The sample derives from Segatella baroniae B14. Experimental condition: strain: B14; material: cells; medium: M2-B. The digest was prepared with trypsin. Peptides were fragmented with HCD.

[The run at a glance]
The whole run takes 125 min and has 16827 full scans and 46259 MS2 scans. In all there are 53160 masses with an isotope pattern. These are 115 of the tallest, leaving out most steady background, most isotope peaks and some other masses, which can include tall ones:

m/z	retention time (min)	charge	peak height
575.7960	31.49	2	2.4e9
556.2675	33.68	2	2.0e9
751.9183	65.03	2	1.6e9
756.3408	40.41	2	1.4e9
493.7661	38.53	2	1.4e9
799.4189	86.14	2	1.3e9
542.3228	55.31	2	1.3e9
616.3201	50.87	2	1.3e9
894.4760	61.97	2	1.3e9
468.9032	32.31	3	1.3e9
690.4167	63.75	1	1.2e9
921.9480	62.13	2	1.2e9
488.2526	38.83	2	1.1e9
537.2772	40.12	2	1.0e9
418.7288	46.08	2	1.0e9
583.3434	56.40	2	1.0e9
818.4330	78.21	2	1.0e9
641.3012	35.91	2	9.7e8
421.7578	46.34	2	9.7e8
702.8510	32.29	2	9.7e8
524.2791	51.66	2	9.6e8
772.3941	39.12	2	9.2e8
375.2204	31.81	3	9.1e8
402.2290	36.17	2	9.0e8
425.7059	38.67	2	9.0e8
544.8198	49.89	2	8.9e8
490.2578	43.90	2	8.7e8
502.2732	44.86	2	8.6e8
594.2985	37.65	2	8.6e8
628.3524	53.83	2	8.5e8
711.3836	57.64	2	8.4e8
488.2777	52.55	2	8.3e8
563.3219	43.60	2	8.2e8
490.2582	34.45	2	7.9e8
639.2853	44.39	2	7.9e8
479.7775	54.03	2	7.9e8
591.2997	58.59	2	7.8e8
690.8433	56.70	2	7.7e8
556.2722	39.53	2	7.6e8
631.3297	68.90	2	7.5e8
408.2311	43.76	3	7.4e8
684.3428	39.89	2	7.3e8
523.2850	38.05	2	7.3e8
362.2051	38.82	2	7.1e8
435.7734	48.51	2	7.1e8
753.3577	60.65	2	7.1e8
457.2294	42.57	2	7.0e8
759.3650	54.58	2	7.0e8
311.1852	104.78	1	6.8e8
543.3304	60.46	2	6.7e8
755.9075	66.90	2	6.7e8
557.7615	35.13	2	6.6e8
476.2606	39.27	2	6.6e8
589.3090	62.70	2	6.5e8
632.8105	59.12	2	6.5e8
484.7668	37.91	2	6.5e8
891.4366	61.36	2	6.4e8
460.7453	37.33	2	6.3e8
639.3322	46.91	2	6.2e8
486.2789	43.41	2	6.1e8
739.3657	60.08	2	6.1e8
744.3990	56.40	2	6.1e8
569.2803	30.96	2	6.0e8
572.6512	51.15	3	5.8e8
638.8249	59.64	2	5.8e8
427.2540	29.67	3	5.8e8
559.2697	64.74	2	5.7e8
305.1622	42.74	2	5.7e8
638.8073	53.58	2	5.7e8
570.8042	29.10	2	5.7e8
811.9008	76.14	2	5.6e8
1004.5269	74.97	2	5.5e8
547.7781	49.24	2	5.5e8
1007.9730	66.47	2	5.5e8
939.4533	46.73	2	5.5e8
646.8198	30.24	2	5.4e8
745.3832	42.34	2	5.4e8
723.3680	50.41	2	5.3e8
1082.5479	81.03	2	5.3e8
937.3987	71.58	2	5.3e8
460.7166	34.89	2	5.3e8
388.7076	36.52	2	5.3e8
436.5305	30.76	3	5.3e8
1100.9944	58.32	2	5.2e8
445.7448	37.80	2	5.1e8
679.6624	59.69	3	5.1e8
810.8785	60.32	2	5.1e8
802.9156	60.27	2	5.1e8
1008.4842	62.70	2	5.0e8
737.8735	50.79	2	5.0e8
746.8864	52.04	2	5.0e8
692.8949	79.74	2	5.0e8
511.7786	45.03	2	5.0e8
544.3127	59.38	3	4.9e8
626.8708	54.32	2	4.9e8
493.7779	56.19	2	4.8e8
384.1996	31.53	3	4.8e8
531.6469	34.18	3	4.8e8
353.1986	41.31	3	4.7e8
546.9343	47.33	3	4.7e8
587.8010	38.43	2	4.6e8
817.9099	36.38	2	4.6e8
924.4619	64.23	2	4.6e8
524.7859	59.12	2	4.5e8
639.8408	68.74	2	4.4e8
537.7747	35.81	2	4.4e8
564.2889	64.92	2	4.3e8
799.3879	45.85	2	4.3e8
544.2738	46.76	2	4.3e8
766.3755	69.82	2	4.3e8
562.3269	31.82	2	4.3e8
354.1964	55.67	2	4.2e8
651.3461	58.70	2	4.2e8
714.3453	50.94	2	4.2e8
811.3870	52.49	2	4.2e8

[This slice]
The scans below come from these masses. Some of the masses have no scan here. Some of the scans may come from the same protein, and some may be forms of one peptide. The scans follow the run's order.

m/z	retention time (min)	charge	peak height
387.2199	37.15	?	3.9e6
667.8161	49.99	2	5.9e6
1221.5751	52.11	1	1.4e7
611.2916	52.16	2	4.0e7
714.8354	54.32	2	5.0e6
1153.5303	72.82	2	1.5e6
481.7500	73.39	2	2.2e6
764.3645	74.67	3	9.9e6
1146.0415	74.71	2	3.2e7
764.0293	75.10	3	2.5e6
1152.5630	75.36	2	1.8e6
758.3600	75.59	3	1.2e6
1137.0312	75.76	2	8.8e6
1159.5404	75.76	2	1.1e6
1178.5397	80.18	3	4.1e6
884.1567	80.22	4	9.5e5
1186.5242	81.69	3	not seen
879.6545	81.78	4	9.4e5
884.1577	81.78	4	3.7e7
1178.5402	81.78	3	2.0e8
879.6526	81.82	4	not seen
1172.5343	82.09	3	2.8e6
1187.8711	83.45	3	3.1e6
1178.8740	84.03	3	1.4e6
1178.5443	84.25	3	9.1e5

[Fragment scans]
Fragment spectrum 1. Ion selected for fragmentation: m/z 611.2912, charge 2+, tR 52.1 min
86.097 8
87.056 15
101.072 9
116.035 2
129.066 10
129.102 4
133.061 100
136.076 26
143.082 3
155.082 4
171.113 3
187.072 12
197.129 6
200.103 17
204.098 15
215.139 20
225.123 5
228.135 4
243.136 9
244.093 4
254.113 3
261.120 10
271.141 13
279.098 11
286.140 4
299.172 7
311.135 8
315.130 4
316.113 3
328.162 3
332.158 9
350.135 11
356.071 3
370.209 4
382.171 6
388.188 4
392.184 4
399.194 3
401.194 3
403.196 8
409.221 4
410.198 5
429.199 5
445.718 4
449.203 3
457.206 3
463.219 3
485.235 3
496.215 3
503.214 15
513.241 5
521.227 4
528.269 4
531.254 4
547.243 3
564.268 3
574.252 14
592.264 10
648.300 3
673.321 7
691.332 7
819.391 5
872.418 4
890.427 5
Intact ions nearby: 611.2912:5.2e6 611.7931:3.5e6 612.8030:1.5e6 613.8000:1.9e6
Top candidate: ELYDAVQAAGAN
Chance of being right: 99%
Runners-up: -
Protein: Flavodoxin (PBR_2474, D8DZB4, Segatella baroniae)
Identified fragments: y1 at 133.06, imm Y at 136.08, a2 at 215.14, int QA at 200.10, b4-H2O at 503.21, y2 at 204.10, imm N at 87.06, b5-H2O at 574.25, int QAA at 271.14, y2-NH3 at 187.07, int YDA at 350.14, int YD at 279.10, y3 at 261.12, b5 at 592.26, int AG at 129.07, b2 at 243.14, y4 at 332.16, imm Q at 101.07, imm L/I at 86.10, y5 at 403.20, int AVQ at 299.17, b6 at 691.33, b6-H2O at 673.32, b8 at 890.43, b7 at 819.39, b2-H2O at 225.12, b3-H2O at 388.19, int VQ at 228.14, y6 at 531.25, b8-H2O at 872.42, int LYD at 392.18, int AVQA at 370.21, int DAV at 286.14, y3-NH3 at 244.09, b4 at 521.23, y4-NH3 at 315.13, int AA at 143.08, int QAAG at 328.16, int YDAV at 449.20, int LYDA at 463.22, a5 at 564.27, int AV at 171.11, y1-NH3 at 116.04

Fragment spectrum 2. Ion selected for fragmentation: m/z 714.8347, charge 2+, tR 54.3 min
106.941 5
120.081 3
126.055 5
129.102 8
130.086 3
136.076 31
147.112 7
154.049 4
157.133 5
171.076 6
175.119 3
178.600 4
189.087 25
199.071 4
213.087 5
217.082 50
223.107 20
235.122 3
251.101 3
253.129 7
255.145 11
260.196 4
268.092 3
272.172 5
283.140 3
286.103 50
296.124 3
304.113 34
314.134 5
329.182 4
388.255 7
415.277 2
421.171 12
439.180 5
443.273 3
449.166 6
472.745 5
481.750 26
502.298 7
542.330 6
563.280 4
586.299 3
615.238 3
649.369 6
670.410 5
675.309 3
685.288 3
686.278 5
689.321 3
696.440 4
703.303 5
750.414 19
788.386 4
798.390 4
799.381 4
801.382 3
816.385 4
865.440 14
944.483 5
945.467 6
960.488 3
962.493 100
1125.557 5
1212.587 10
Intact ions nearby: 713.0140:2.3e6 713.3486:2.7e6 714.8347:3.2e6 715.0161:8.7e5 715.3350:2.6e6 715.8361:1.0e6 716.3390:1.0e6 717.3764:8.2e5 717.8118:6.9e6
Top candidate: SESYPDTFNGALK
Chance of being right: 99%
Runners-up: -
Protein: Flavodoxin (PBR_2474, D8DZB4, Segatella baroniae)
Identified fragments: y9 at 962.49, b2 at 217.08, b3-H2O at 286.10, b3 at 304.11, imm Y at 136.08, y9^2 at 481.75, a2 at 189.09, int SY-CO at 223.11, y7 at 750.41, y8 at 865.44, y11 at 1212.59, y1-H2O at 129.10, y5 at 502.30, y1 at 147.11, y4 at 388.26, y9-NH3 at 945.47, y6 at 649.37, b4-H2O at 449.17, y9-H2O^2 at 472.75, int PD at 213.09, y9-H2O at 944.48, y10 at 1125.56, int PDT at 314.13, y10^2 at 563.28, y2 at 260.20, b2-H2O at 199.07, y1-NH3 at 130.09, int SY at 251.10, int PDT-H2O at 296.12, imm F at 120.08

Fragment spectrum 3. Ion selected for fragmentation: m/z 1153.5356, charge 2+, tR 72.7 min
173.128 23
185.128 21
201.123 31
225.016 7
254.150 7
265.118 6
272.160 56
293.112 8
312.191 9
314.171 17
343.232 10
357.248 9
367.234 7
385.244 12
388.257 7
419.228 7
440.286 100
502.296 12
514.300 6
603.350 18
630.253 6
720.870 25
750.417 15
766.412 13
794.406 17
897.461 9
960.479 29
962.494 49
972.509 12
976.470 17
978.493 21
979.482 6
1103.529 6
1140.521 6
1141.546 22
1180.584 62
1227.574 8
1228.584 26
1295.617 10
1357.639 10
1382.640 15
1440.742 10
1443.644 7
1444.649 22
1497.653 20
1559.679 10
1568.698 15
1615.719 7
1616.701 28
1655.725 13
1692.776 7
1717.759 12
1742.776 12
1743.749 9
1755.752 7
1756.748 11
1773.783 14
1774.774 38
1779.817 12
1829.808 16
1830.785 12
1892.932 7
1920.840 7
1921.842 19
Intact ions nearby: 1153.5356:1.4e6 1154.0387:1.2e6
Top candidate: TVALFGTGDSESYP[Oxidation]DTFNGALK
Chance of being right: 35%
Runners-up: something else (65%)
Protein: Flavodoxin (PBR_2474, D8DZB4, Segatella baroniae), if the peptide is right
Identified fragments: b3 at 272.16, y17 at 1774.77, b2 at 201.12, y9-H2O at 960.48, y15 at 1616.70, y11 at 1228.58, a2 at 173.13, y13 at 1444.65, y10 at 1141.55, y9 at 978.49, y18 at 1921.84, y7 at 750.42, b4 at 385.24, y16 at 1717.76, y5 at 502.30, y17-H2O at 1756.75, y14 at 1559.68, y12 at 1357.64, a4 at 357.25, y4 at 388.26, b4-H2O at 367.23, b3-H2O at 254.15, int LFGT at 419.23, b5-H2O at 514.30

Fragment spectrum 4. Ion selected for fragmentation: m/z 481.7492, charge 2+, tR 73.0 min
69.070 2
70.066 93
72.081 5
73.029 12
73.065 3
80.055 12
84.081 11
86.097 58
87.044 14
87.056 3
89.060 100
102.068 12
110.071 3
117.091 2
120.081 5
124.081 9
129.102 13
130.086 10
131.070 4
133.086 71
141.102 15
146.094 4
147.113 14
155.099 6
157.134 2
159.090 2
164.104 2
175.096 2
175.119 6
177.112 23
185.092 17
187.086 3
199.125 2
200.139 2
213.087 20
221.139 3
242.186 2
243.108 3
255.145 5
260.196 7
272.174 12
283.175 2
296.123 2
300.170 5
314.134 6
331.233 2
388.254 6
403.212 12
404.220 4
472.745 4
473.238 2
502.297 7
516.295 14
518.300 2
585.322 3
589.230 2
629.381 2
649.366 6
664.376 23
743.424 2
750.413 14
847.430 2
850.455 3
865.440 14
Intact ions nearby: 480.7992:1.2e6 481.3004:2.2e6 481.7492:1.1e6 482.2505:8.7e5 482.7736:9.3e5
Compared with scan 2, this peptide measures about 466.17 Da lighter. The peaks in common include that scan's y1, y2, y4, y5, y6, y7 and y8.
Top candidate: PDTFNGALK
Chance of being right: 99%
Runners-up: -
Protein: Flavodoxin (PBR_2474, D8DZB4, Segatella baroniae)
Identified fragments: imm P at 70.07, imm L/I at 86.10, b2 at 213.09, a2 at 185.09, y7 at 750.41, y1 at 147.11, y8 at 865.44, y1-H2O at 129.10, imm K-NH3 at 84.08, y1-NH3 at 130.09, y2 at 260.20, y5 at 502.30, y6 at 649.37, b3 at 314.13, y4 at 388.25, imm F at 120.08, precursor-H2O^2 at 472.75, imm N at 87.06, int NGA at 243.11, y8-H2O at 847.43, y3 at 331.23, y2-H2O at 242.19, b3-H2O at 296.12, precursor-NH3^2 at 473.24

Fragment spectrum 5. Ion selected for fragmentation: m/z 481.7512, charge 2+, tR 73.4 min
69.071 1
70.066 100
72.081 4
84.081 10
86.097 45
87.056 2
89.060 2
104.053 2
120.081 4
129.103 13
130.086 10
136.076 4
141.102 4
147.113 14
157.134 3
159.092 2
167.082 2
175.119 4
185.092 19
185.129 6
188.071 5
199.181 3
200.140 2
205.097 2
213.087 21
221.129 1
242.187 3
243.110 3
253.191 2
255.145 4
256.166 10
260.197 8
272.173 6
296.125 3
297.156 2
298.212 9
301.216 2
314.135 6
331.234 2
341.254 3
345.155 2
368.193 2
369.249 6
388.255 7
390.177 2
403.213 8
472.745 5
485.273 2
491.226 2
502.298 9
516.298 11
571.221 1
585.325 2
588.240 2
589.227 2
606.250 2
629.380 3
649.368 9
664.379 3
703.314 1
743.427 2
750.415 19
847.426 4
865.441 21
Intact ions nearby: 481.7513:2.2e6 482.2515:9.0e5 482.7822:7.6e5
Same precursor as scan 4 and at about the same time. Recurring here: scan 4's y1, y2, y3, y4, y5, y6, y7 and y8.
Top candidate: PDTFNGALK
Chance of being right: 99%
Runners-up: -
Protein: Flavodoxin (PBR_2474, D8DZB4, Segatella baroniae)
Identified fragments: imm P at 70.07, imm L/I at 86.10, b2 at 213.09, y8 at 865.44, a2 at 185.09, y7 at 750.42, y1 at 147.11, y1-H2O at 129.10, imm K-NH3 at 84.08, y1-NH3 at 130.09, y5 at 502.30, y6 at 649.37, y2 at 260.20, y4 at 388.26, int AL at 185.13, b3 at 314.14, precursor-H2O^2 at 472.75, imm F at 120.08, y8-H2O at 847.43, int NGA at 243.11, int AL-CO at 157.13, b3-H2O at 296.13, y2-H2O at 242.19, y3 at 331.23, imm N at 87.06, int FNGA at 390.18, y5-NH3 at 485.27

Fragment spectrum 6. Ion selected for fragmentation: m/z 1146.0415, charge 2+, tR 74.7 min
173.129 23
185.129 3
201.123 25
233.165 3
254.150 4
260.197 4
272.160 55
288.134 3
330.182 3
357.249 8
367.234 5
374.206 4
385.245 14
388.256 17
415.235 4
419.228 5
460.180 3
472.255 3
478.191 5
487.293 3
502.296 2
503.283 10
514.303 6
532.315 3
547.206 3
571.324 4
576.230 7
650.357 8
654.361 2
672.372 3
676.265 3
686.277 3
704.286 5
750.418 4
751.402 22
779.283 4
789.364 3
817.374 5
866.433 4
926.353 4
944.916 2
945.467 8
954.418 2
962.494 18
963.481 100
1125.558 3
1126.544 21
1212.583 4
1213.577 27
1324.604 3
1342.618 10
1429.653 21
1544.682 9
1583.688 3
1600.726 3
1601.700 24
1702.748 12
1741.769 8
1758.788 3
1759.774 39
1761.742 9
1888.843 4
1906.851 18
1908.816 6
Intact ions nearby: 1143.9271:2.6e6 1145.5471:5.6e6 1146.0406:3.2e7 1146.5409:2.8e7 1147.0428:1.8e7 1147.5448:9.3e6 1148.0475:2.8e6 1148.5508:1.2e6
Top candidate: TVALFGTGDSESYPDTFN[Deamidated]GALK
Chance of being right: 99%
Runners-up: -
Protein: Flavodoxin (PBR_2474, D8DZB4, Segatella baroniae)
Identified fragments: y9 at 963.48, b3 at 272.16, y17 at 1759.77, y11 at 1213.58, b2 at 201.12, y15 at 1601.70, a2 at 173.13, y7 at 751.40, y13 at 1429.65, y10 at 1126.54, y18 at 1906.85, y4 at 388.26, b4 at 385.25, y16 at 1702.75, y5 at 503.28, y12 at 1342.62, y14 at 1544.68, y17-H2O at 1741.77, y6 at 650.36, y9-H2O at 945.47, a4 at 357.25, int PDTFN[Deamidated] at 576.23, b5-H2O at 514.30, b4-H2O at 367.23, int LFGT at 419.23, y18-H2O at 1888.84, y2 at 260.20, b6-H2O at 571.32, y8 at 866.43, b3-H2O at 254.15, y15-H2O at 1583.69, int AL at 185.13, y12-H2O at 1324.60, b7-H2O at 672.37, b5 at 532.32, y18-H2O^2 at 944.92

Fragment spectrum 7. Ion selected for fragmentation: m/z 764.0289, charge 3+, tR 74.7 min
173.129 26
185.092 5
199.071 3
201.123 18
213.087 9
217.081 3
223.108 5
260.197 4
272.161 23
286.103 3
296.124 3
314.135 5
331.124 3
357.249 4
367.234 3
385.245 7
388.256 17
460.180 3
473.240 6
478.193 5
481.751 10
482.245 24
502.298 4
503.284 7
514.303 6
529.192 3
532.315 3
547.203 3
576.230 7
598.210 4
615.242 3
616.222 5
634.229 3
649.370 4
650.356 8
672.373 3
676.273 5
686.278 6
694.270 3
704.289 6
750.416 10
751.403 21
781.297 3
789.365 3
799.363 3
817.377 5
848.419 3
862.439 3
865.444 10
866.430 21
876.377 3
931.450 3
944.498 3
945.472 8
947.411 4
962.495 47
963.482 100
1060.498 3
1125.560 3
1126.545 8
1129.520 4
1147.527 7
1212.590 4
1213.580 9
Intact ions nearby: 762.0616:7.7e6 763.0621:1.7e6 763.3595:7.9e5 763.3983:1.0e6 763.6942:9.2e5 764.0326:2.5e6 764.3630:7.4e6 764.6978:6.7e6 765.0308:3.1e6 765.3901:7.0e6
Compared with scan 6, this peptide measures about 1.00 Da lighter. Recurring here: that scan's b2, b3, b4, b5, y2 and y4. Moved by the same mass: that scan's y7 to 750.42, y8 to 865.44, y9 to 962.50, y10 to 1125.56, y11 to 1212.59.
Top candidate: TVALFGTGDSESYPDTFNGALK
Chance of being right: 90%
Runners-up: -
Protein: Flavodoxin (PBR_2474, D8DZB4, Segatella baroniae)
Identified fragments: y9 at 962.50, a2 at 173.13, b3 at 272.16, b2 at 201.12, y4 at 388.26, y7 at 750.42, y9^2 at 481.75, y8 at 865.44, int PD at 213.09, y9-NH3 at 945.47, b4 at 385.25, b12-H2O at 1147.53, y9-NH3^2 at 473.24, b5-H2O at 514.30, int DTFN at 478.19, int PDT at 314.14, int PD-CO at 185.09, y2 at 260.20, y5 at 502.30, y11 at 1212.59, y6 at 649.37, a4 at 357.25, b9 at 862.44, int SE-H2O at 199.07, b5 at 532.32, int SE at 217.08, b7-H2O at 672.37, b11-H2O at 1060.50, b10-H2O at 931.45, int GTGD at 331.12, y8-NH3 at 848.42, y10 at 1125.56, b4-H2O at 367.23, int PDT-H2O at 296.12

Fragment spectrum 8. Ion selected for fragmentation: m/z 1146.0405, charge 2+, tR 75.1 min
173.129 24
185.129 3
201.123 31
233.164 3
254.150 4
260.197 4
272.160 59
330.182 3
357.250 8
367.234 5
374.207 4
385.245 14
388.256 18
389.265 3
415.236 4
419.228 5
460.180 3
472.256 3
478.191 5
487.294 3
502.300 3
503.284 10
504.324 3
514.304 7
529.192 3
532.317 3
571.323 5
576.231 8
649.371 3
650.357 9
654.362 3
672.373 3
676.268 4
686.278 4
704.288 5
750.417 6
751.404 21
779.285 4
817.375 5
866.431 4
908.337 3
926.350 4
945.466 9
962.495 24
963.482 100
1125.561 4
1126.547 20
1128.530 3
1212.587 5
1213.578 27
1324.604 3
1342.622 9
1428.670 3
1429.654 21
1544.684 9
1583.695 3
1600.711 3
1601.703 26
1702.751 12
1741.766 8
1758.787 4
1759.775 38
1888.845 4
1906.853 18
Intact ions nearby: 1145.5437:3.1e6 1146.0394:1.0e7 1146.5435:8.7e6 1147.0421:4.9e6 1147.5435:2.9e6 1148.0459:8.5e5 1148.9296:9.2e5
The same precursor as scan 6 and at about the same time. The peaks in common include that scan's y11, y12, y13, y14, y15, y16, y17 and y18.
Top candidate: TVALFGTGDSESYPDTFN[Deamidated]GALK
Chance of being right: 98%
Runners-up: -
Protein: Flavodoxin (PBR_2474, D8DZB4, Segatella baroniae)
Identified fragments: y9 at 963.48, b3 at 272.16, y17 at 1759.78, b2 at 201.12, y11 at 1213.58, y15 at 1601.70, a2 at 173.13, y7 at 751.40, y13 at 1429.65, y10 at 1126.55, y18 at 1906.85, y4 at 388.26, b4 at 385.25, y16 at 1702.75, y5 at 503.28, y12 at 1342.62, y6 at 650.36, y14 at 1544.68, y9-H2O at 945.47, y17-H2O at 1741.77, int PDTFN[Deamidated] at 576.23, a4 at 357.25, b5-H2O at 514.30, b4-H2O at 367.23, int LFGT at 419.23, b6-H2O at 571.32, y8 at 866.43, b3-H2O at 254.15, y2 at 260.20, y18-H2O at 1888.85, int AL at 185.13, y15-H2O at 1583.70, b7-H2O at 672.37, b5 at 532.32, y12-H2O at 1324.60, a5 at 504.32

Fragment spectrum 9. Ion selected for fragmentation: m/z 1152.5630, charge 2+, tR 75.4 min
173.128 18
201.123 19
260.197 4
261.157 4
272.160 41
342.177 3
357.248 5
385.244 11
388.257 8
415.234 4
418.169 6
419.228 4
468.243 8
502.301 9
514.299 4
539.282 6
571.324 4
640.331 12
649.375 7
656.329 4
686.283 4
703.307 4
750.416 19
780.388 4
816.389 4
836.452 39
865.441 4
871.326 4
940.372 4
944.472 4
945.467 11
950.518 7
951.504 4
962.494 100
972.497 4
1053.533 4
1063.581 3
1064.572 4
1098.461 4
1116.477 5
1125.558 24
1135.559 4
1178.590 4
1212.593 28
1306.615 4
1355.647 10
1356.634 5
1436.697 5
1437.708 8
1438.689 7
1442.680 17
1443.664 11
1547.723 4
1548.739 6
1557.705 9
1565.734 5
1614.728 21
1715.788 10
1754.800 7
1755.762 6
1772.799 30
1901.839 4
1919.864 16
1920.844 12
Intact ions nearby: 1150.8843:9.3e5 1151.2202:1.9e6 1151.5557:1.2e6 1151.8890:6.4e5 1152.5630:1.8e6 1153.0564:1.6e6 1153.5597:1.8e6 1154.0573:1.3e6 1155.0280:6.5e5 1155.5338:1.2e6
Against scan 7, the neutral mass is about 14.05 Da heavier. Shared peaks include scan 7's y2, y4, y5, y7, y8, y9, y10 and y11.
Top candidate: TVALFGTGDSE[Methyl]SYPDTFNGALK
Chance of being right: 90%
Runners-up: -
Protein: Flavodoxin (PBR_2474, D8DZB4, Segatella baroniae)
Identified fragments: y9 at 962.49, b3 at 272.16, y17 at 1772.80, y11 at 1212.59, y10 at 1125.56, y15 at 1614.73, y7 at 750.42, b2 at 201.12, a2 at 173.13, y13 at 1442.68, y18 at 1919.86, b4 at 385.24, y9-NH3 at 945.47, y16 at 1715.79, y12 at 1355.65, y5 at 502.30, y14 at 1557.71, y4 at 388.26, y17-H2O at 1754.80, y17-NH3 at 1755.76, a4 at 357.25, b5-H2O at 514.30, y8 at 865.44, y2 at 260.20, y18-H2O at 1901.84, int LFGT at 419.23, b6-H2O at 571.32

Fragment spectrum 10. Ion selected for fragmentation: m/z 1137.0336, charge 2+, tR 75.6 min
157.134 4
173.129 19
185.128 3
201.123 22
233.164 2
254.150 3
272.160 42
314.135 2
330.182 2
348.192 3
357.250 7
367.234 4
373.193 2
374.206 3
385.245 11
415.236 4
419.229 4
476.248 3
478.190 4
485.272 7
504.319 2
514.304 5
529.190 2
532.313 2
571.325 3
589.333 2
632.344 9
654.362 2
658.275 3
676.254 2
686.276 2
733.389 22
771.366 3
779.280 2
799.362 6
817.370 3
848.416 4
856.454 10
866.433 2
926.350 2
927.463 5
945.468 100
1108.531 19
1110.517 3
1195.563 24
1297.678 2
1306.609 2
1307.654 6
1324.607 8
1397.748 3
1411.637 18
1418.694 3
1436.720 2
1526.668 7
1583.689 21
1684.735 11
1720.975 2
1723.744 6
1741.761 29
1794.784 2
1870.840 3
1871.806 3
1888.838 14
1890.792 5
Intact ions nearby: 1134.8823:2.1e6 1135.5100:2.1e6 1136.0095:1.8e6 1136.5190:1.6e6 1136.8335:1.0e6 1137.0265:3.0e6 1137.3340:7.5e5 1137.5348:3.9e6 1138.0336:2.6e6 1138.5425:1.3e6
Compared with scan 7, this peptide measures about 17.01 Da lighter. Shared peaks include that scan's b2, b3, b4 and b5. Moved by the same mass: that scan's y6 to 632.34, y7 to 733.39, y8 to 848.42, y9 to 945.47, y10 to 1108.53.
Top candidate: TVALFGTGDSESYPDTFN[Ammonia-loss]GALK
Chance of being right: 70%
Runners-up: something else (30%)
Protein: Flavodoxin (PBR_2474, D8DZB4, Segatella baroniae), if the peptide is right
Identified fragments: y9 at 945.47, b3 at 272.16, y17 at 1741.76, y11 at 1195.56, y7 at 733.39, b2 at 201.12, y15 at 1583.69, a2 at 173.13, y10 at 1108.53, y13 at 1411.64, y18 at 1888.84, b4 at 385.25, y16 at 1684.74, y6 at 632.34, y12 at 1324.61, y14 at 1526.67, y5 at 485.27, a4 at 357.25, y17-H2O at 1723.74, y9-H2O at 927.46, b5-H2O at 514.30, b4-H2O at 367.23, y8 at 848.42, int LFGT at 419.23, int AL-CO at 157.13, b3-H2O at 254.15, b6-H2O at 571.33, int AL at 185.13, y18-NH3 at 1871.81, a5 at 504.32, b5 at 532.31, int PDT at 314.14, b6 at 589.33

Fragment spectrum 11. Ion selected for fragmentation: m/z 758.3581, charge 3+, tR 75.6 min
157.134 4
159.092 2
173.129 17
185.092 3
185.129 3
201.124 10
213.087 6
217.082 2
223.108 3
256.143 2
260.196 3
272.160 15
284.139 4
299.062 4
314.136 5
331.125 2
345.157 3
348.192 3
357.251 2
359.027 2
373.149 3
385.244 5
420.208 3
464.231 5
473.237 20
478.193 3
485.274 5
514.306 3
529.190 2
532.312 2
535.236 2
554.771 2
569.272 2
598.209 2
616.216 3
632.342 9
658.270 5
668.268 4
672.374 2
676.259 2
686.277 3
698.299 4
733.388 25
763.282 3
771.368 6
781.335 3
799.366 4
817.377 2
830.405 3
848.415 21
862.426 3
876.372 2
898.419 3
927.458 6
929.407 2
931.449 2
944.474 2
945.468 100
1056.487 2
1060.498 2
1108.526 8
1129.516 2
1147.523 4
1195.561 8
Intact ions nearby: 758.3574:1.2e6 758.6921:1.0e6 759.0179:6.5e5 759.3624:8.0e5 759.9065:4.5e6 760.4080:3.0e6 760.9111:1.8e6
Against scan 7, the neutral mass is about 17.01 Da lighter. The peaks in common include that scan's b2, b3, b4, b5, b9 and y2. Moved by the same mass, divided by the ion's charge: that scan's y5 to 485.27, y7 to 733.39, y8 to 848.42, y9 to 945.47, y9^2 to 473.24.
Top candidate: TVALFGTGDSESYPDTFN[Ammonia-loss]GALK
Chance of being right: 70%
Runners-up: something else (30%)
Protein: Flavodoxin (PBR_2474, D8DZB4, Segatella baroniae), if the peptide is right
Identified fragments: y9 at 945.47, y7 at 733.39, y8 at 848.42, y9^2 at 473.24, a2 at 173.13, b3 at 272.16, b2 at 201.12, y6 at 632.34, y11 at 1195.56, y10 at 1108.53, y9-H2O at 927.46, int PD at 213.09, y9-H2O^2 at 464.23, y5 at 485.27, b4 at 385.24, int PDT at 314.14, b12-H2O at 1147.52, int AL-CO at 157.13, int PD-CO at 185.09, b5-H2O at 514.31, y8-H2O at 830.41, int FN[Ammonia-loss]GA at 373.15, int AL at 185.13, b9 at 862.43, y2 at 260.20, a4 at 357.25, b10-H2O at 931.45, b7-H2O at 672.37, int SE at 217.08, int GTGD at 331.13, y10^2 at 554.77, b5 at 532.31, b11-H2O at 1060.50

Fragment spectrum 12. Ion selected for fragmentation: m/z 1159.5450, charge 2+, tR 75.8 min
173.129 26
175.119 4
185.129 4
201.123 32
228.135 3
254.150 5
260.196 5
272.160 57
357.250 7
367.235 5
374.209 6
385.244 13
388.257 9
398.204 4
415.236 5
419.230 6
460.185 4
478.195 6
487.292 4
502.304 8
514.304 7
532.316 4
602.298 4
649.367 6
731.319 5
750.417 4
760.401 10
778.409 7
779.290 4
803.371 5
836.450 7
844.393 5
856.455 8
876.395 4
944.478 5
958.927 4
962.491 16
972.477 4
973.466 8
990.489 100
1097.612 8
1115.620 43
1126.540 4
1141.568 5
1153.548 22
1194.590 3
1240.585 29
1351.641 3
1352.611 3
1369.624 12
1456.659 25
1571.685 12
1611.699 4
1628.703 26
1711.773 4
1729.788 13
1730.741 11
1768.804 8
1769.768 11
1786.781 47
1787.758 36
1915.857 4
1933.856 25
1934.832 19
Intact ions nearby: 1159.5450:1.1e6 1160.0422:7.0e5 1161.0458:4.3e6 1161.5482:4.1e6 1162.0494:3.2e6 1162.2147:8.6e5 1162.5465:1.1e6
Compared with scan 7, the neutral mass is about 28.01 Da heavier. Recurring here: scan 7's b2, b3, b4, b5, y2, y4, y5 and y6. Moved by the same mass: that scan's y7 to 778.41, y9 to 990.49, y10 to 1153.55, y11 to 1240.59.
Top candidate: TVALFGTGDSESYPDT[Formyl]FNGALK
Chance of being right: 90%
Runners-up: -
Protein: Flavodoxin (PBR_2474, D8DZB4, Segatella baroniae)
Identified fragments: y9 at 990.49, b3 at 272.16, y17 at 1786.78, b2 at 201.12, y11 at 1240.59, y15 at 1628.70, a2 at 173.13, y18 at 1933.86, y13 at 1456.66, y10 at 1153.55, b4 at 385.24, y14 at 1571.69, y12 at 1369.62, y17-NH3 at 1769.77, y7-H2O at 760.40, y4 at 388.26, y5 at 502.30, y9-NH3 at 973.47, a4 at 357.25, b5-H2O at 514.30, y7 at 778.41, y6 at 649.37, int LFGT at 419.23, b4-H2O at 367.24, b3-H2O at 254.15, y2 at 260.20, y18-H2O at 1915.86, y18-NH3^2 at 958.93, int AL at 185.13, y15-NH3 at 1611.70, b5 at 532.32, y9-H2O at 972.48, y12-NH3 at 1352.61

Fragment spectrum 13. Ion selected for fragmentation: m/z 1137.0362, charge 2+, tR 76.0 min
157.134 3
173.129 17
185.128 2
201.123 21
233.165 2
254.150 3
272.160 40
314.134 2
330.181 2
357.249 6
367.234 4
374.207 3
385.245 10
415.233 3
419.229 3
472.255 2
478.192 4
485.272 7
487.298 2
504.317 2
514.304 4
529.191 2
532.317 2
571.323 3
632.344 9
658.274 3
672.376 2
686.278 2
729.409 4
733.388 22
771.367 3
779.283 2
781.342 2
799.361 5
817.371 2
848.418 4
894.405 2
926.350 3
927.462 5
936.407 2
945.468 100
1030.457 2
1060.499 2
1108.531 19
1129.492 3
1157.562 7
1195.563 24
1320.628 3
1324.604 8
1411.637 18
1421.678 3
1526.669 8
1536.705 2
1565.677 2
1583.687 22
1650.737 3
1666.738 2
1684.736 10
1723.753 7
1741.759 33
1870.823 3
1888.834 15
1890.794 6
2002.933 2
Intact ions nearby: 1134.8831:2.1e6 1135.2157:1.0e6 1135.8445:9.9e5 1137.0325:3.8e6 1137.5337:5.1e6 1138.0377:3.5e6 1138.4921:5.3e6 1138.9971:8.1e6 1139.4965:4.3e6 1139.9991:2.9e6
Against scan 7, this peptide measures about 17.01 Da lighter. Recurring here: that scan's b2, b3, b4 and b5. Moved by the same mass: scan 7's y8 to 848.42, y9 to 945.47, y10 to 1108.53, y11 to 1195.56.
Top candidate: TVALFGTGDSESYPDTFN[Ammonia-loss]GALK
Chance of being right: 70%
Runners-up: something else (30%)
Protein: Flavodoxin (PBR_2474, D8DZB4, Segatella baroniae), if the peptide is right
Identified fragments: y9 at 945.47, b3 at 272.16, y17 at 1741.76, y11 at 1195.56, y15 at 1583.69, y7 at 733.39, b2 at 201.12, y10 at 1108.53, y13 at 1411.64, a2 at 173.13, y18 at 1888.83, y16 at 1684.74, b4 at 385.25, y6 at 632.34, y12 at 1324.60, y14 at 1526.67, y17-H2O at 1723.75, y5 at 485.27, a4 at 357.25, y9-H2O at 927.46, b4-H2O at 367.23, y8 at 848.42, b5-H2O at 514.30, b6-H2O at 571.32, y18-H2O at 1870.82, int LFGT at 419.23, b3-H2O at 254.15, int AL-CO at 157.13, y15-H2O at 1565.68, int PDT at 314.13, b7-H2O at 672.38, a5 at 504.32, int AL at 185.13, y18-NH3^2 at 936.41, b5 at 532.32, b11-H2O at 1060.50, y16-H2O at 1666.74

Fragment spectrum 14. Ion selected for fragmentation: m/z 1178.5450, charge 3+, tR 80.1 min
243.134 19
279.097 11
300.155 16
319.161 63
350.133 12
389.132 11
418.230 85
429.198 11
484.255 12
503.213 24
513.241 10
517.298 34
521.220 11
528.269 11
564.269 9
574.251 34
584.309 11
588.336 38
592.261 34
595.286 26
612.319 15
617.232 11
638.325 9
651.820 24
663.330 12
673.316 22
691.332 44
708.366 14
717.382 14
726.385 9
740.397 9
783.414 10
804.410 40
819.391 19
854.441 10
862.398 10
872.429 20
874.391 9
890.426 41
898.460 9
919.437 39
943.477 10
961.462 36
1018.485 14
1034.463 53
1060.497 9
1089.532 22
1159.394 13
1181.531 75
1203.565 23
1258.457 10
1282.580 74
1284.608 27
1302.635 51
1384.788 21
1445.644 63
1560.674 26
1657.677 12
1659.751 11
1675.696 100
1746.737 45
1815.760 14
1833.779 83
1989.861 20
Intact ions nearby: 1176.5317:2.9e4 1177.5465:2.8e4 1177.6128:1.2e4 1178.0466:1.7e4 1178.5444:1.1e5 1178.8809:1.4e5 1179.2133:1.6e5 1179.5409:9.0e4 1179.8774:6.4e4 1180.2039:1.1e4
Against scan 1, this peptide measures about 2312.05 Da heavier. The peaks in common include scan 1's b2, b4, b5, b6, b7 and b8.
Top candidate: ELYDAVQAAGANVLEGVSADDYTFDDSEAVVDGK
Chance of being right: 99%
Runners-up: -
Protein: Flavodoxin (PBR_2474, D8DZB4, Segatella baroniae)
Identified fragments: y15 at 1675.70, y4 at 418.23, y17 at 1833.78, y11 at 1181.53, y12 at 1282.58, y3 at 319.16, y13 at 1445.64, y10 at 1034.46, b13 at 1302.64, y16 at 1746.74, b6 at 691.33, b8 at 890.43, y8 at 804.41, y9 at 919.44, y6 at 588.34, b9 at 961.46, b5 at 592.26, b5-H2O at 574.25, y5 at 517.30, y14 at 1560.67, b4-H2O at 503.21, b12 at 1203.57, b6-H2O at 673.32, y19 at 1989.86, b7 at 819.39, b2 at 243.13, int LEG at 300.16, y7 at 717.38, b10 at 1018.49, y17-H2O at 1815.76, int YDA at 350.13, y15-H2O at 1657.68, int YD at 279.10, int SADD at 389.13, b4 at 521.22, a5 at 564.27

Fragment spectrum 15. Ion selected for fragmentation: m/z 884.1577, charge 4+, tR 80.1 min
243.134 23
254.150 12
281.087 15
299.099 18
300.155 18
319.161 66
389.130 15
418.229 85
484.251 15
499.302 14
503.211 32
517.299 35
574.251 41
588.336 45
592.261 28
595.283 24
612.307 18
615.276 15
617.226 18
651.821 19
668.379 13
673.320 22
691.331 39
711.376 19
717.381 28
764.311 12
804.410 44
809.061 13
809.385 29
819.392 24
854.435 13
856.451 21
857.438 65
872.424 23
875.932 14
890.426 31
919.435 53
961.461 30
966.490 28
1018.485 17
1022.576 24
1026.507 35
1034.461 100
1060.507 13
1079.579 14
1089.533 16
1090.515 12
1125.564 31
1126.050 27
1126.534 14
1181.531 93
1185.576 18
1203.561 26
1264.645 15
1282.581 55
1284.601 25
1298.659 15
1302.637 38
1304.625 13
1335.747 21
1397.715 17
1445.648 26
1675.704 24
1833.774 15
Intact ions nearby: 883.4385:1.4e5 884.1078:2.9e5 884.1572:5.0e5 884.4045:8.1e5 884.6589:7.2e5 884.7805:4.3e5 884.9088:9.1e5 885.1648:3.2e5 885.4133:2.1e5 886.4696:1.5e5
The same neutral mass as scan 14, in a different charge state and at about the same time. Recurring here: scan 14's y8, y9, y10, y11, y12, y13, y15 and y17.
Top candidate: ELYDAVQAAGANVLEGVSADDYTFDDSEAVVDGK
Chance of being right: 99%
Runners-up: -
Protein: Flavodoxin (PBR_2474, D8DZB4, Segatella baroniae)
Identified fragments: y10 at 1034.46, y11 at 1181.53, y4 at 418.23, y3 at 319.16, y12 at 1282.58, y9 at 919.44, y6 at 588.34, y8 at 804.41, b5-H2O at 574.25, b6 at 691.33, b13 at 1302.64, y5 at 517.30, b4-H2O at 503.21, b8 at 890.43, b9 at 961.46, b5 at 592.26, y7 at 717.38, b12 at 1203.56, y13 at 1445.65, b7 at 819.39, y15 at 1675.70, b8-H2O at 872.42, b2 at 243.13, b6-H2O at 673.32, int LEG at 300.16, b10 at 1018.49, b14-H2O at 1397.72, b11 at 1089.53, int SADD at 389.13, y17 at 1833.77

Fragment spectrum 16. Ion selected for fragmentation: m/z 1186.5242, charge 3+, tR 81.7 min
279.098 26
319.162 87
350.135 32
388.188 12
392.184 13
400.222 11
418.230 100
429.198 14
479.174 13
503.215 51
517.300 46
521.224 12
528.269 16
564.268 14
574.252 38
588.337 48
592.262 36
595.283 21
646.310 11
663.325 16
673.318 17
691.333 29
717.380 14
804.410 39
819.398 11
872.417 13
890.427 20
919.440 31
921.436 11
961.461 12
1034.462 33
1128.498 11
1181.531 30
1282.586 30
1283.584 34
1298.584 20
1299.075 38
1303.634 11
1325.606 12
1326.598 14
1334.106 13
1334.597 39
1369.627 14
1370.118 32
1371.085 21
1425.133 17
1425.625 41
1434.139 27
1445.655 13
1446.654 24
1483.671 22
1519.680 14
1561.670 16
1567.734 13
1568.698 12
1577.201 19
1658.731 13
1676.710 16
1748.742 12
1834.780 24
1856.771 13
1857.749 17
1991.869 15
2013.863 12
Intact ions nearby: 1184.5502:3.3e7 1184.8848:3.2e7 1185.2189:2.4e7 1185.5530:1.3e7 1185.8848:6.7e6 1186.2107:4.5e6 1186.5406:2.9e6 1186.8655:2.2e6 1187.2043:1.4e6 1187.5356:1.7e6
Against scan 14, the neutral mass is about 23.94 Da heavier. Shared peaks include scan 14's y6, y7, y8, y9, y10, y11, y12 and y13.
Top candidate: ELYDAVQAAGANVLEGVSADDYTFDDSEAVVDGK and an aluminium ion in place of three protons (+23.958 Da), position not fixed by the fragments
Chance of being right: 90%
Runners-up: -
Protein: Flavodoxin (PBR_2474, D8DZB4, Segatella baroniae)
Identified fragments: y4 at 418.23, y3 at 319.16, b4-H2O at 503.22, y6 at 588.34, y5 at 517.30, y28-NH3^2 at 1425.63, y8 at 804.41, y26^2 at 1334.60, b5-H2O at 574.25, y25^2 at 1299.08, b5 at 592.26, y12+i at 1283.58, y10 at 1034.46, y27^2 at 1370.12, int YDA at 350.14, y9 at 919.44, y12 at 1282.59, y11 at 1181.53, b6 at 691.33, y28^2 at 1434.14, int YD at 279.10, y29^2 at 1483.67, b8 at 890.43, b6-H2O at 673.32, y28-H2O^2 at 1425.13, a5 at 564.27, y7 at 717.38, y13 at 1445.66, b8-H2O at 872.42, int LYD at 392.18, b4 at 521.22, b15 at 1568.70, b3-H2O at 388.19, b9 at 961.46, b7 at 819.40, y4-H2O at 400.22

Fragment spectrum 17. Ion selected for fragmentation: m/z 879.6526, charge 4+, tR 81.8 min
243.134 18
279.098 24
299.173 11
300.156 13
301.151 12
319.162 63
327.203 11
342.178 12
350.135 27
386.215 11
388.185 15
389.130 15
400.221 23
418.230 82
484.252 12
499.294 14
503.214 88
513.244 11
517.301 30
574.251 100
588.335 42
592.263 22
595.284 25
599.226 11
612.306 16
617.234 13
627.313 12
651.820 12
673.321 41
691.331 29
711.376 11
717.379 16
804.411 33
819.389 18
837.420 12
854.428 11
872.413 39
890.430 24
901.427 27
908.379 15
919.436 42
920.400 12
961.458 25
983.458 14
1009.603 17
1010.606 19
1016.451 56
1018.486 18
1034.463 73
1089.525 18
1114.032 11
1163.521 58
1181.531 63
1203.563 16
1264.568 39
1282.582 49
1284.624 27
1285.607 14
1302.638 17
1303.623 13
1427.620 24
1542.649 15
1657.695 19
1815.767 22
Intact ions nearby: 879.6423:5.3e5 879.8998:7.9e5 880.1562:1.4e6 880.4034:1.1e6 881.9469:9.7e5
Top candidate: ELYDAVQAAGANVLEGVSADDYT[Dehydrated]FDDSEAVVDGK
Chance of being right: 35%
Runners-up: ELYDAVQAAGANVLEGVSADD[Dehydrated]YTFDDSEAVVDGK (20%); ELYDAVQAAGANVLEGVSAD[Dehydrated]DYTFDDSEAVVDGK (15%); ELYDAVQAAGANVLEGVSADDYTFD[Dehydrated]DSEAVVDGK (10%); something else (20%)
Protein: Flavodoxin (PBR_2474, D8DZB4, Segatella baroniae), if the peptide is right
Identified fragments (first sequence): b5-H2O at 574.25, b4-H2O at 503.21, y4 at 418.23, y10 at 1034.46, y3 at 319.16, y11 at 1181.53, y11-H2O at 1163.52, y10-H2O at 1016.45, y6 at 588.34, y9 at 919.44, b6-H2O at 673.32, b8-H2O at 872.41, y12 at 1264.57, y8 at 804.41, y5 at 517.30, b6 at 691.33, int YDA at 350.14, y9-H2O at 901.43, b13-H2O at 1284.62, b9 at 961.46, int YD at 279.10, y13 at 1427.62, b8 at 890.43, y4-H2O at 400.22, b5 at 592.26, y17 at 1815.77, y15 at 1657.70, b2 at 243.13, b10 at 1018.49, b7 at 819.39, b11 at 1089.53, b13 at 1302.64, y7 at 717.38, b12 at 1203.56, b3-H2O at 388.19, y14 at 1542.65, y17^2 at 908.38, int SADD at 389.13, y5-H2O at 499.29, b13-NH3 at 1285.61, int LEG at 300.16, y3-H2O at 301.15, int GANV at 342.18, int NVL at 327.20, int AVQ at 299.17

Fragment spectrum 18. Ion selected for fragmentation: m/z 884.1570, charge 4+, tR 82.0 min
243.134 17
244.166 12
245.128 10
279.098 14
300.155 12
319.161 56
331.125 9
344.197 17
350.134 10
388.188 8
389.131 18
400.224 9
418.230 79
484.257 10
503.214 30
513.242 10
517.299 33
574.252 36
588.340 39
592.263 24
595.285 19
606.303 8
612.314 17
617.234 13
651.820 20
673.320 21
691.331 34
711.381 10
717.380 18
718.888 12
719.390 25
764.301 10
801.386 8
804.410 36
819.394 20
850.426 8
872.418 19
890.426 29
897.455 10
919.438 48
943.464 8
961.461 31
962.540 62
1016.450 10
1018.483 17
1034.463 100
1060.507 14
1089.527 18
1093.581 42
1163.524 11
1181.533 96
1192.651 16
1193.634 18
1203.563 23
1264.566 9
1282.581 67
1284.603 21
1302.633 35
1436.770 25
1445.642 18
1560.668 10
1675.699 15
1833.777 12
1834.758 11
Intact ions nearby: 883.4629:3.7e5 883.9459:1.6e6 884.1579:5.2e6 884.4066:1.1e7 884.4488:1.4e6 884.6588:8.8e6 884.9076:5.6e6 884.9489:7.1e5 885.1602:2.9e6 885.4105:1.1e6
The same precursor as scan 15, but 2 min later. Shared peaks include scan 15's y8, y9, y10, y11, y12, y13, y15 and y17.
Top candidate: ELYDAVQAAGANVLEGVSADDYTFDDSEAVVDGK
Chance of being right: 99%
Runners-up: -
Protein: Flavodoxin (PBR_2474, D8DZB4, Segatella baroniae)
Identified fragments: y10 at 1034.46, y11 at 1181.53, y4 at 418.23, y12 at 1282.58, y3 at 319.16, y9 at 919.44, y6 at 588.34, b5-H2O at 574.25, y8 at 804.41, b13 at 1302.63, b6 at 691.33, y5 at 517.30, b9 at 961.46, b4-H2O at 503.21, b8 at 890.43, b5 at 592.26, b12 at 1203.56, b6-H2O at 673.32, b7 at 819.39, b8-H2O at 872.42, b11 at 1089.53, int SADD at 389.13, y7 at 717.38, y13 at 1445.64, b10 at 1018.48, b2 at 243.13, y15 at 1675.70, int YD at 279.10, y17 at 1833.78, int LEG at 300.16, y11-H2O at 1163.52, y14 at 1560.67, int YDA at 350.13, y10-H2O at 1016.45, y4-H2O at 400.22, y12-H2O at 1264.57, b7-H2O at 801.39, b3-H2O at 388.19
Likely co-fragmented peptide: SNEPFVMPYMTIIPK (2+), giving y2 at 244.17, b3 at 331.13, y8 at 962.54, y9 at 1093.58, y10 at 1192.65, y12 at 1436.77

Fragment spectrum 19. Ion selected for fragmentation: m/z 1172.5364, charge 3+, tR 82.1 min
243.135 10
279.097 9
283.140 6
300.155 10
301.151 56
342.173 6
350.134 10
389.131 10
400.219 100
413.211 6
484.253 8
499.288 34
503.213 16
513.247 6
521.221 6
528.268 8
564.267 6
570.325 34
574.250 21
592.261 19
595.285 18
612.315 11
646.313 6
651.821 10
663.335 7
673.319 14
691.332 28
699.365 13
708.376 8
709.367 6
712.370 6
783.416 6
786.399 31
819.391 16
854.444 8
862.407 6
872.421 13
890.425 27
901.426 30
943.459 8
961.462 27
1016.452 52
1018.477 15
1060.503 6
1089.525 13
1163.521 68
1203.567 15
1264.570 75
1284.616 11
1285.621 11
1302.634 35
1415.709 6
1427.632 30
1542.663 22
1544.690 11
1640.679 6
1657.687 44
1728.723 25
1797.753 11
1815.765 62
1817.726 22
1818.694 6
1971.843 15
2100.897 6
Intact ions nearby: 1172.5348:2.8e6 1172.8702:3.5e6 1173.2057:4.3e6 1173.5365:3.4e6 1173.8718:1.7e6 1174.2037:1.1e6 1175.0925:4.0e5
Relative to scan 18, the neutral mass is about 18.01 Da lighter. Recurring here: that scan's b6, b7, b8, b9, b10, b11, b12 and b13. Moved by the same mass: scan 18's y3 to 301.15, y4 to 400.22, y5 to 499.29, y6 to 570.33, y7 to 699.37.
Top candidate: ELYDAVQAAGANVLEGVSADDYTFDDSEAVVD[Dehydrated]GK
Chance of being right: 90%
Runners-up: -
Protein: Flavodoxin (PBR_2474, D8DZB4, Segatella baroniae)
Identified fragments: y4 at 400.22, y12 at 1264.57, y11 at 1163.52, y17 at 1815.77, y3 at 301.15, y10 at 1016.45, y15 at 1657.69, b13 at 1302.63, y5 at 499.29, y6 at 570.33, y8 at 786.40, y9 at 901.43, y13 at 1427.63, b6 at 691.33, b8 at 890.43, b9 at 961.46, y16 at 1728.72, y14 at 1542.66, b5-H2O at 574.25, b5 at 592.26, b4-H2O at 503.21, b7 at 819.39, y19 at 1971.84, b10 at 1018.48, b12 at 1203.57, b6-H2O at 673.32, y7 at 699.37, b11 at 1089.53, b8-H2O at 872.42, b13-H2O+i at 1285.62, b13-H2O at 1284.62, y17-H2O at 1797.75, b2 at 243.14, int YDA at 350.13, int LEG at 300.16, int SADD at 389.13, int YD at 279.10, b9-H2O at 943.46, a6 at 663.34, y20 at 2100.90, b14 at 1415.71, b4 at 521.22, y3-H2O at 283.14, a5 at 564.27

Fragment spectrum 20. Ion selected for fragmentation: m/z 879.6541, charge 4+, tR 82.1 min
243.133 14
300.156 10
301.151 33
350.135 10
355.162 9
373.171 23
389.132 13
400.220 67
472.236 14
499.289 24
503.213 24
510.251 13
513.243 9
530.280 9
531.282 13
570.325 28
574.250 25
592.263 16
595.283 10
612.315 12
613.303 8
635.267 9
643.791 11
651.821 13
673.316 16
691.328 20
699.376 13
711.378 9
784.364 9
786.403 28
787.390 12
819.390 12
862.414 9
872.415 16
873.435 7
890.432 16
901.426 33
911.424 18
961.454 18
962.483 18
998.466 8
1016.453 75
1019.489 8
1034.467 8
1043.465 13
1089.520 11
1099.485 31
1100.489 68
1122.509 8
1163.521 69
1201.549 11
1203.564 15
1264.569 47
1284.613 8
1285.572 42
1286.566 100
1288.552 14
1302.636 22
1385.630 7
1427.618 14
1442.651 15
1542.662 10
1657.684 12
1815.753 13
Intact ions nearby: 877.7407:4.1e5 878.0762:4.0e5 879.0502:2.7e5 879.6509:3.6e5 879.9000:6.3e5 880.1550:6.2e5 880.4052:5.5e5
The same neutral mass as scan 19, in a different charge state and at about the same time. Shared peaks include that scan's y9, y10, y11, y12, y13, y14, y15 and y17.
Top candidate: ELYDAVQAAGANVLEGVSADDYTFDDSEAVVD[Dehydrated]GK
Chance of being right: 90%
Runners-up: -
Protein: Flavodoxin (PBR_2474, D8DZB4, Segatella baroniae)
Identified fragments: y10 at 1016.45, y11 at 1163.52, y4 at 400.22, y12 at 1264.57, y9 at 901.43, y3 at 301.15, y6 at 570.33, y8 at 786.40, b5-H2O at 574.25, y5 at 499.29, b4-H2O at 503.21, int EGVS at 373.17, b13 at 1302.64, b6 at 691.33, b9 at 961.45, b8-H2O at 872.42, b6-H2O at 673.32, b8 at 890.43, b5 at 592.26, b12 at 1203.56, b2 at 243.13, y13 at 1427.62, int SADD at 389.13, y7 at 699.38, y17 at 1815.75, b7 at 819.39, y15 at 1657.68, b11 at 1089.52, y14 at 1542.66, int YDA at 350.14, int LEG at 300.16, b13-H2O at 1284.61

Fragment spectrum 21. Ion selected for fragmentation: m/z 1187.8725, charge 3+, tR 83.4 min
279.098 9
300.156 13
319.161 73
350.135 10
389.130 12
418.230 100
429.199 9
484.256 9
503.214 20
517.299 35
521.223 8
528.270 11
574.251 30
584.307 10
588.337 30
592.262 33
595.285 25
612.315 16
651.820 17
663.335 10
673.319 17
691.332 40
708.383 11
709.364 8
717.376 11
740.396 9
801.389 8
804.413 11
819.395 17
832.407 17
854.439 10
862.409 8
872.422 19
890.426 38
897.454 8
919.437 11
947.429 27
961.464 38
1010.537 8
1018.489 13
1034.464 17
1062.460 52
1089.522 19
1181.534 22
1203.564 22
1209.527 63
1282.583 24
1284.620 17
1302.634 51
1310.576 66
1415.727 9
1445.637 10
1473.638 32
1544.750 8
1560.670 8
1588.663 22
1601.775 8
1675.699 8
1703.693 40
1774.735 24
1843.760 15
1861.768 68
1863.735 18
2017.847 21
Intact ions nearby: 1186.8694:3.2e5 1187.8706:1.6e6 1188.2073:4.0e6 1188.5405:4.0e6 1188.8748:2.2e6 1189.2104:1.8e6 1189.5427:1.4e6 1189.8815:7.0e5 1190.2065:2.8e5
Relative to scan 14, this peptide measures about 27.98 Da heavier. Shared peaks include that scan's b10, b12, b13, y3, y4, y5, y6 and y7. Shifted by that mass: that scan's y8 to 832.41, y9 to 947.43, y10 to 1062.46, y11 to 1209.53, y12 to 1310.58.
Top candidate: ELYDAVQAAGANVLEGVSADDYTFDDS[Formyl]EAVVDGK
Chance of being right: 90%
Runners-up: -
Protein: Flavodoxin (PBR_2474, D8DZB4, Segatella baroniae)
Identified fragments: y4 at 418.23, y3 at 319.16, y17 at 1861.77, y12 at 1310.58, y11 at 1209.53, y10 at 1062.46, b13 at 1302.63, b6 at 691.33, y15 at 1703.69, b9 at 961.46, b8 at 890.43, y5 at 517.30, b5 at 592.26, y13 at 1473.64, y6 at 588.34, b5-H2O at 574.25, y9 at 947.43, y16 at 1774.74, b12 at 1203.56, y14 at 1588.66, y19 at 2017.85, b4-H2O at 503.21, b8-H2O at 872.42, b11 at 1089.52, b6-H2O at 673.32, y8 at 832.41, b13-H2O at 1284.62, b7 at 819.40, y17-H2O at 1843.76, b10 at 1018.49, int LEG at 300.16, int SADD at 389.13, y7 at 717.38, a6 at 663.34, int YDA at 350.14, int YD at 279.10, b14 at 1415.73, b4 at 521.22, b15 at 1544.75, b16 at 1601.78

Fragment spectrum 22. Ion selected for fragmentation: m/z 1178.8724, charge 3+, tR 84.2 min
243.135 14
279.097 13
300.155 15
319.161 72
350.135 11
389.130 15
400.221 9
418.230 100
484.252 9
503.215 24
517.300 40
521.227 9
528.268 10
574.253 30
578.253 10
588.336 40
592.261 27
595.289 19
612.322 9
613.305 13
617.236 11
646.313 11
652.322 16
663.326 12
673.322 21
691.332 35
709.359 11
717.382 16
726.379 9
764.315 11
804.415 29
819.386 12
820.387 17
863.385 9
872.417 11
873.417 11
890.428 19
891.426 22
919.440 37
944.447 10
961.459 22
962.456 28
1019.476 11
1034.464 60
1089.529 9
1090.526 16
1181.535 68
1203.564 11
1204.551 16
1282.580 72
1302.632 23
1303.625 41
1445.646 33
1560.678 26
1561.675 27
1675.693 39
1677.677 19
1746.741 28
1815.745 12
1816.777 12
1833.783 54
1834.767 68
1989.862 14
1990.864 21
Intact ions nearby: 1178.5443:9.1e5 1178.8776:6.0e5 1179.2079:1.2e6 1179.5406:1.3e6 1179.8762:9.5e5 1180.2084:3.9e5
Against scan 14, the neutral mass is about 0.98 Da heavier. The peaks in common include scan 14's y11, y12, y13, y14, y15, y16, y17 and y19. Shifted by that mass: scan 14's b12 to 1204.55, b13 to 1303.63.
Top candidate: ELYDAVQAAGAN[Deamidated]VLEGVSADDYTFDDSEAVVDGK
Chance of being right: 55%
Runners-up: ELYDAVQAAGANVLEGVSADDYTFDDSEAVVDGK via the M+1 peak (35%)
Protein: Flavodoxin (PBR_2474, D8DZB4, Segatella baroniae)
Identified fragments (first sequence): y4 at 418.23, y12 at 1282.58, y3 at 319.16, y11 at 1181.54, y10 at 1034.46, y17 at 1833.78, b13 at 1303.63, y5 at 517.30, y6 at 588.34, y15 at 1675.69, y9 at 919.44, b6 at 691.33, y13 at 1445.65, b5-H2O at 574.25, y8 at 804.42, y16 at 1746.74, y14+i at 1561.68, b5 at 592.26, y14 at 1560.68, b4-H2O at 503.22, b9 at 961.46, b6-H2O at 673.32, y19+i at 1990.86, b8 at 890.43, y7 at 717.38, b12 at 1204.55, int LEG at 300.16, int SADD at 389.13, b2 at 243.14, y19 at 1989.86, int YD at 279.10, y17-H2O at 1815.75, b7 at 819.39, b8-H2O+i at 873.42, int YDA at 350.14, b8-H2O at 872.42, b9-NH3 at 944.45, b11 at 1089.53, b4 at 521.23, y4-H2O at 400.22

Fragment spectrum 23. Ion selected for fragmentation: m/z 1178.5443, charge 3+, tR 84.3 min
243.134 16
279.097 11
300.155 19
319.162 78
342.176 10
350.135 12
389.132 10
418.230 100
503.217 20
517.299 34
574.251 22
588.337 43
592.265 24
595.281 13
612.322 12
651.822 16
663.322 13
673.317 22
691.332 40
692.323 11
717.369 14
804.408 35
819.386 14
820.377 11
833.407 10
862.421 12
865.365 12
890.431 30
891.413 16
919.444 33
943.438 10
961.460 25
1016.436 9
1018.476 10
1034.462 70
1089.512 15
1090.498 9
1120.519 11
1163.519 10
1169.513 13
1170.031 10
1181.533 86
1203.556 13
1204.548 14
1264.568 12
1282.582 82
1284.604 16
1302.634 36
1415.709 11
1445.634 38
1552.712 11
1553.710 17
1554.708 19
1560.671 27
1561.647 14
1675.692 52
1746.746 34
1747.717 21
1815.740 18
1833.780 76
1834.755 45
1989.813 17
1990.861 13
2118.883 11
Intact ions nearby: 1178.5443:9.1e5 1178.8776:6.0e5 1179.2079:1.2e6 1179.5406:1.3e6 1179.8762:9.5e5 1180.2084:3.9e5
The same precursor as scan 14, but 4 min later. Recurring here: that scan's y10, y11, y12, y13, y14, y15, y16 and y17.
Top candidate: ELYDAVQAAGANVLEGVSADDYTFDDSEAVVDGK
Chance of being right: 99%
Runners-up: -
Protein: Flavodoxin (PBR_2474, D8DZB4, Segatella baroniae)
Identified fragments: y4 at 418.23, y11 at 1181.53, y12 at 1282.58, y3 at 319.16, y17 at 1833.78, y10 at 1034.46, y15 at 1675.69, y6 at 588.34, b6 at 691.33, y13 at 1445.63, b13 at 1302.63, y8 at 804.41, y5 at 517.30, y16 at 1746.75, y9 at 919.44, b8 at 890.43, y14 at 1560.67, b9 at 961.46, b5 at 592.27, b5-H2O at 574.25, b6-H2O at 673.32, b4-H2O at 503.22, int LEG at 300.16, y17-H2O at 1815.74, b13-H2O at 1284.60, b2 at 243.13, b11 at 1089.51, y7 at 717.37, b7 at 819.39, b12 at 1203.56, y12-H2O at 1264.57, y16-NH3^2 at 865.37, int YDA at 350.14, int YD at 279.10, b14 at 1415.71, y20 at 2118.88, b10 at 1018.48, b9-H2O at 943.44, int GANV at 342.18, int SADD at 389.13, y11-H2O at 1163.52, y10-H2O at 1016.44

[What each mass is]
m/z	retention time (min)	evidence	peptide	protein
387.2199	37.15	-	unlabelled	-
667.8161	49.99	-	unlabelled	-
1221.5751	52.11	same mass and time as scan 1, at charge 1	ELYDAVQAAGAN	Flavodoxin (D8DZB4)
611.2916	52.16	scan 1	ELYDAVQAAGAN	Flavodoxin (D8DZB4)
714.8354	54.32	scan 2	SESYPDTFNGALK	Flavodoxin (D8DZB4)
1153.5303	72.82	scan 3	TVALFGTGDSESYP[Oxidation]DTFNGALK (only a guess)	Flavodoxin (D8DZB4), if the peptide is right
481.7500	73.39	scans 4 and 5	PDTFNGALK	Flavodoxin (D8DZB4)
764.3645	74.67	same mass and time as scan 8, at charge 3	TVALFGTGDSESYPDTFN[Deamidated]GALK	Flavodoxin (D8DZB4)
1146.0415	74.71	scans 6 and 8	TVALFGTGDSESYPDTFN[Deamidated]GALK	Flavodoxin (D8DZB4)
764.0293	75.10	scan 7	TVALFGTGDSESYPDTFNGALK	Flavodoxin (D8DZB4)
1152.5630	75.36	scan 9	TVALFGTGDSE[Methyl]SYPDTFNGALK	Flavodoxin (D8DZB4)
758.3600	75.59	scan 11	TVALFGTGDSESYPDTFN[Ammonia-loss]GALK (uncertain)	Flavodoxin (D8DZB4), if the peptide is right
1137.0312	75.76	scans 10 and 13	TVALFGTGDSESYPDTFN[Ammonia-loss]GALK (uncertain)	Flavodoxin (D8DZB4), if the peptide is right
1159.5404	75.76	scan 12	TVALFGTGDSESYPDT[Formyl]FNGALK	Flavodoxin (D8DZB4)
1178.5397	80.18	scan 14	ELYDAVQAAGANVLEGVSADDYTFDDSEAVVDGK	Flavodoxin (D8DZB4)
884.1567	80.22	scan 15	ELYDAVQAAGANVLEGVSADDYTFDDSEAVVDGK	Flavodoxin (D8DZB4)
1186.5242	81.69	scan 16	ELYDAVQAAGANVLEGVSADDYTFDDSEAVVDGK plus an aluminium ion in place of three protons (+23.958 Da), site not determined	Flavodoxin (D8DZB4)
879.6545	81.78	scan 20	ELYDAVQAAGANVLEGVSADDYTFDDSEAVVD[Dehydrated]GK	Flavodoxin (D8DZB4)
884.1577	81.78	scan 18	ELYDAVQAAGANVLEGVSADDYTFDDSEAVVDGK	Flavodoxin (D8DZB4)
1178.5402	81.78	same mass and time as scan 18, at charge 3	ELYDAVQAAGANVLEGVSADDYTFDDSEAVVDGK	Flavodoxin (D8DZB4)
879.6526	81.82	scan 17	ELYDAVQAAGANVLEGVSADDYT[Dehydrated]FDDSEAVVDGK (only a guess)	Flavodoxin (D8DZB4), if the peptide is right
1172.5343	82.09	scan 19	ELYDAVQAAGANVLEGVSADDYTFDDSEAVVD[Dehydrated]GK	Flavodoxin (D8DZB4)
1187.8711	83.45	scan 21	ELYDAVQAAGANVLEGVSADDYTFDDS[Formyl]EAVVDGK	Flavodoxin (D8DZB4)
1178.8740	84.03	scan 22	ELYDAVQAAGAN[Deamidated]VLEGVSADDYTFDDSEAVVDGK (modification uncertain)	Flavodoxin (D8DZB4)
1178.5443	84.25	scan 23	ELYDAVQAAGANVLEGVSADDYTFDDSEAVVDGK	Flavodoxin (D8DZB4)

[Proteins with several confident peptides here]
- Scans 1, 2, 4, 5, 6, 7, 8, 9, 12, 14, 15, 16, 18, 19, 20, 21, 22 and 23: 5 peptides of Flavodoxin (PBR_2474, D8DZB4, Segatella baroniae). These scans cover residues 79-134 of its 164 residues. Scans 3, 10, 11, 13 and 17 may belong here too.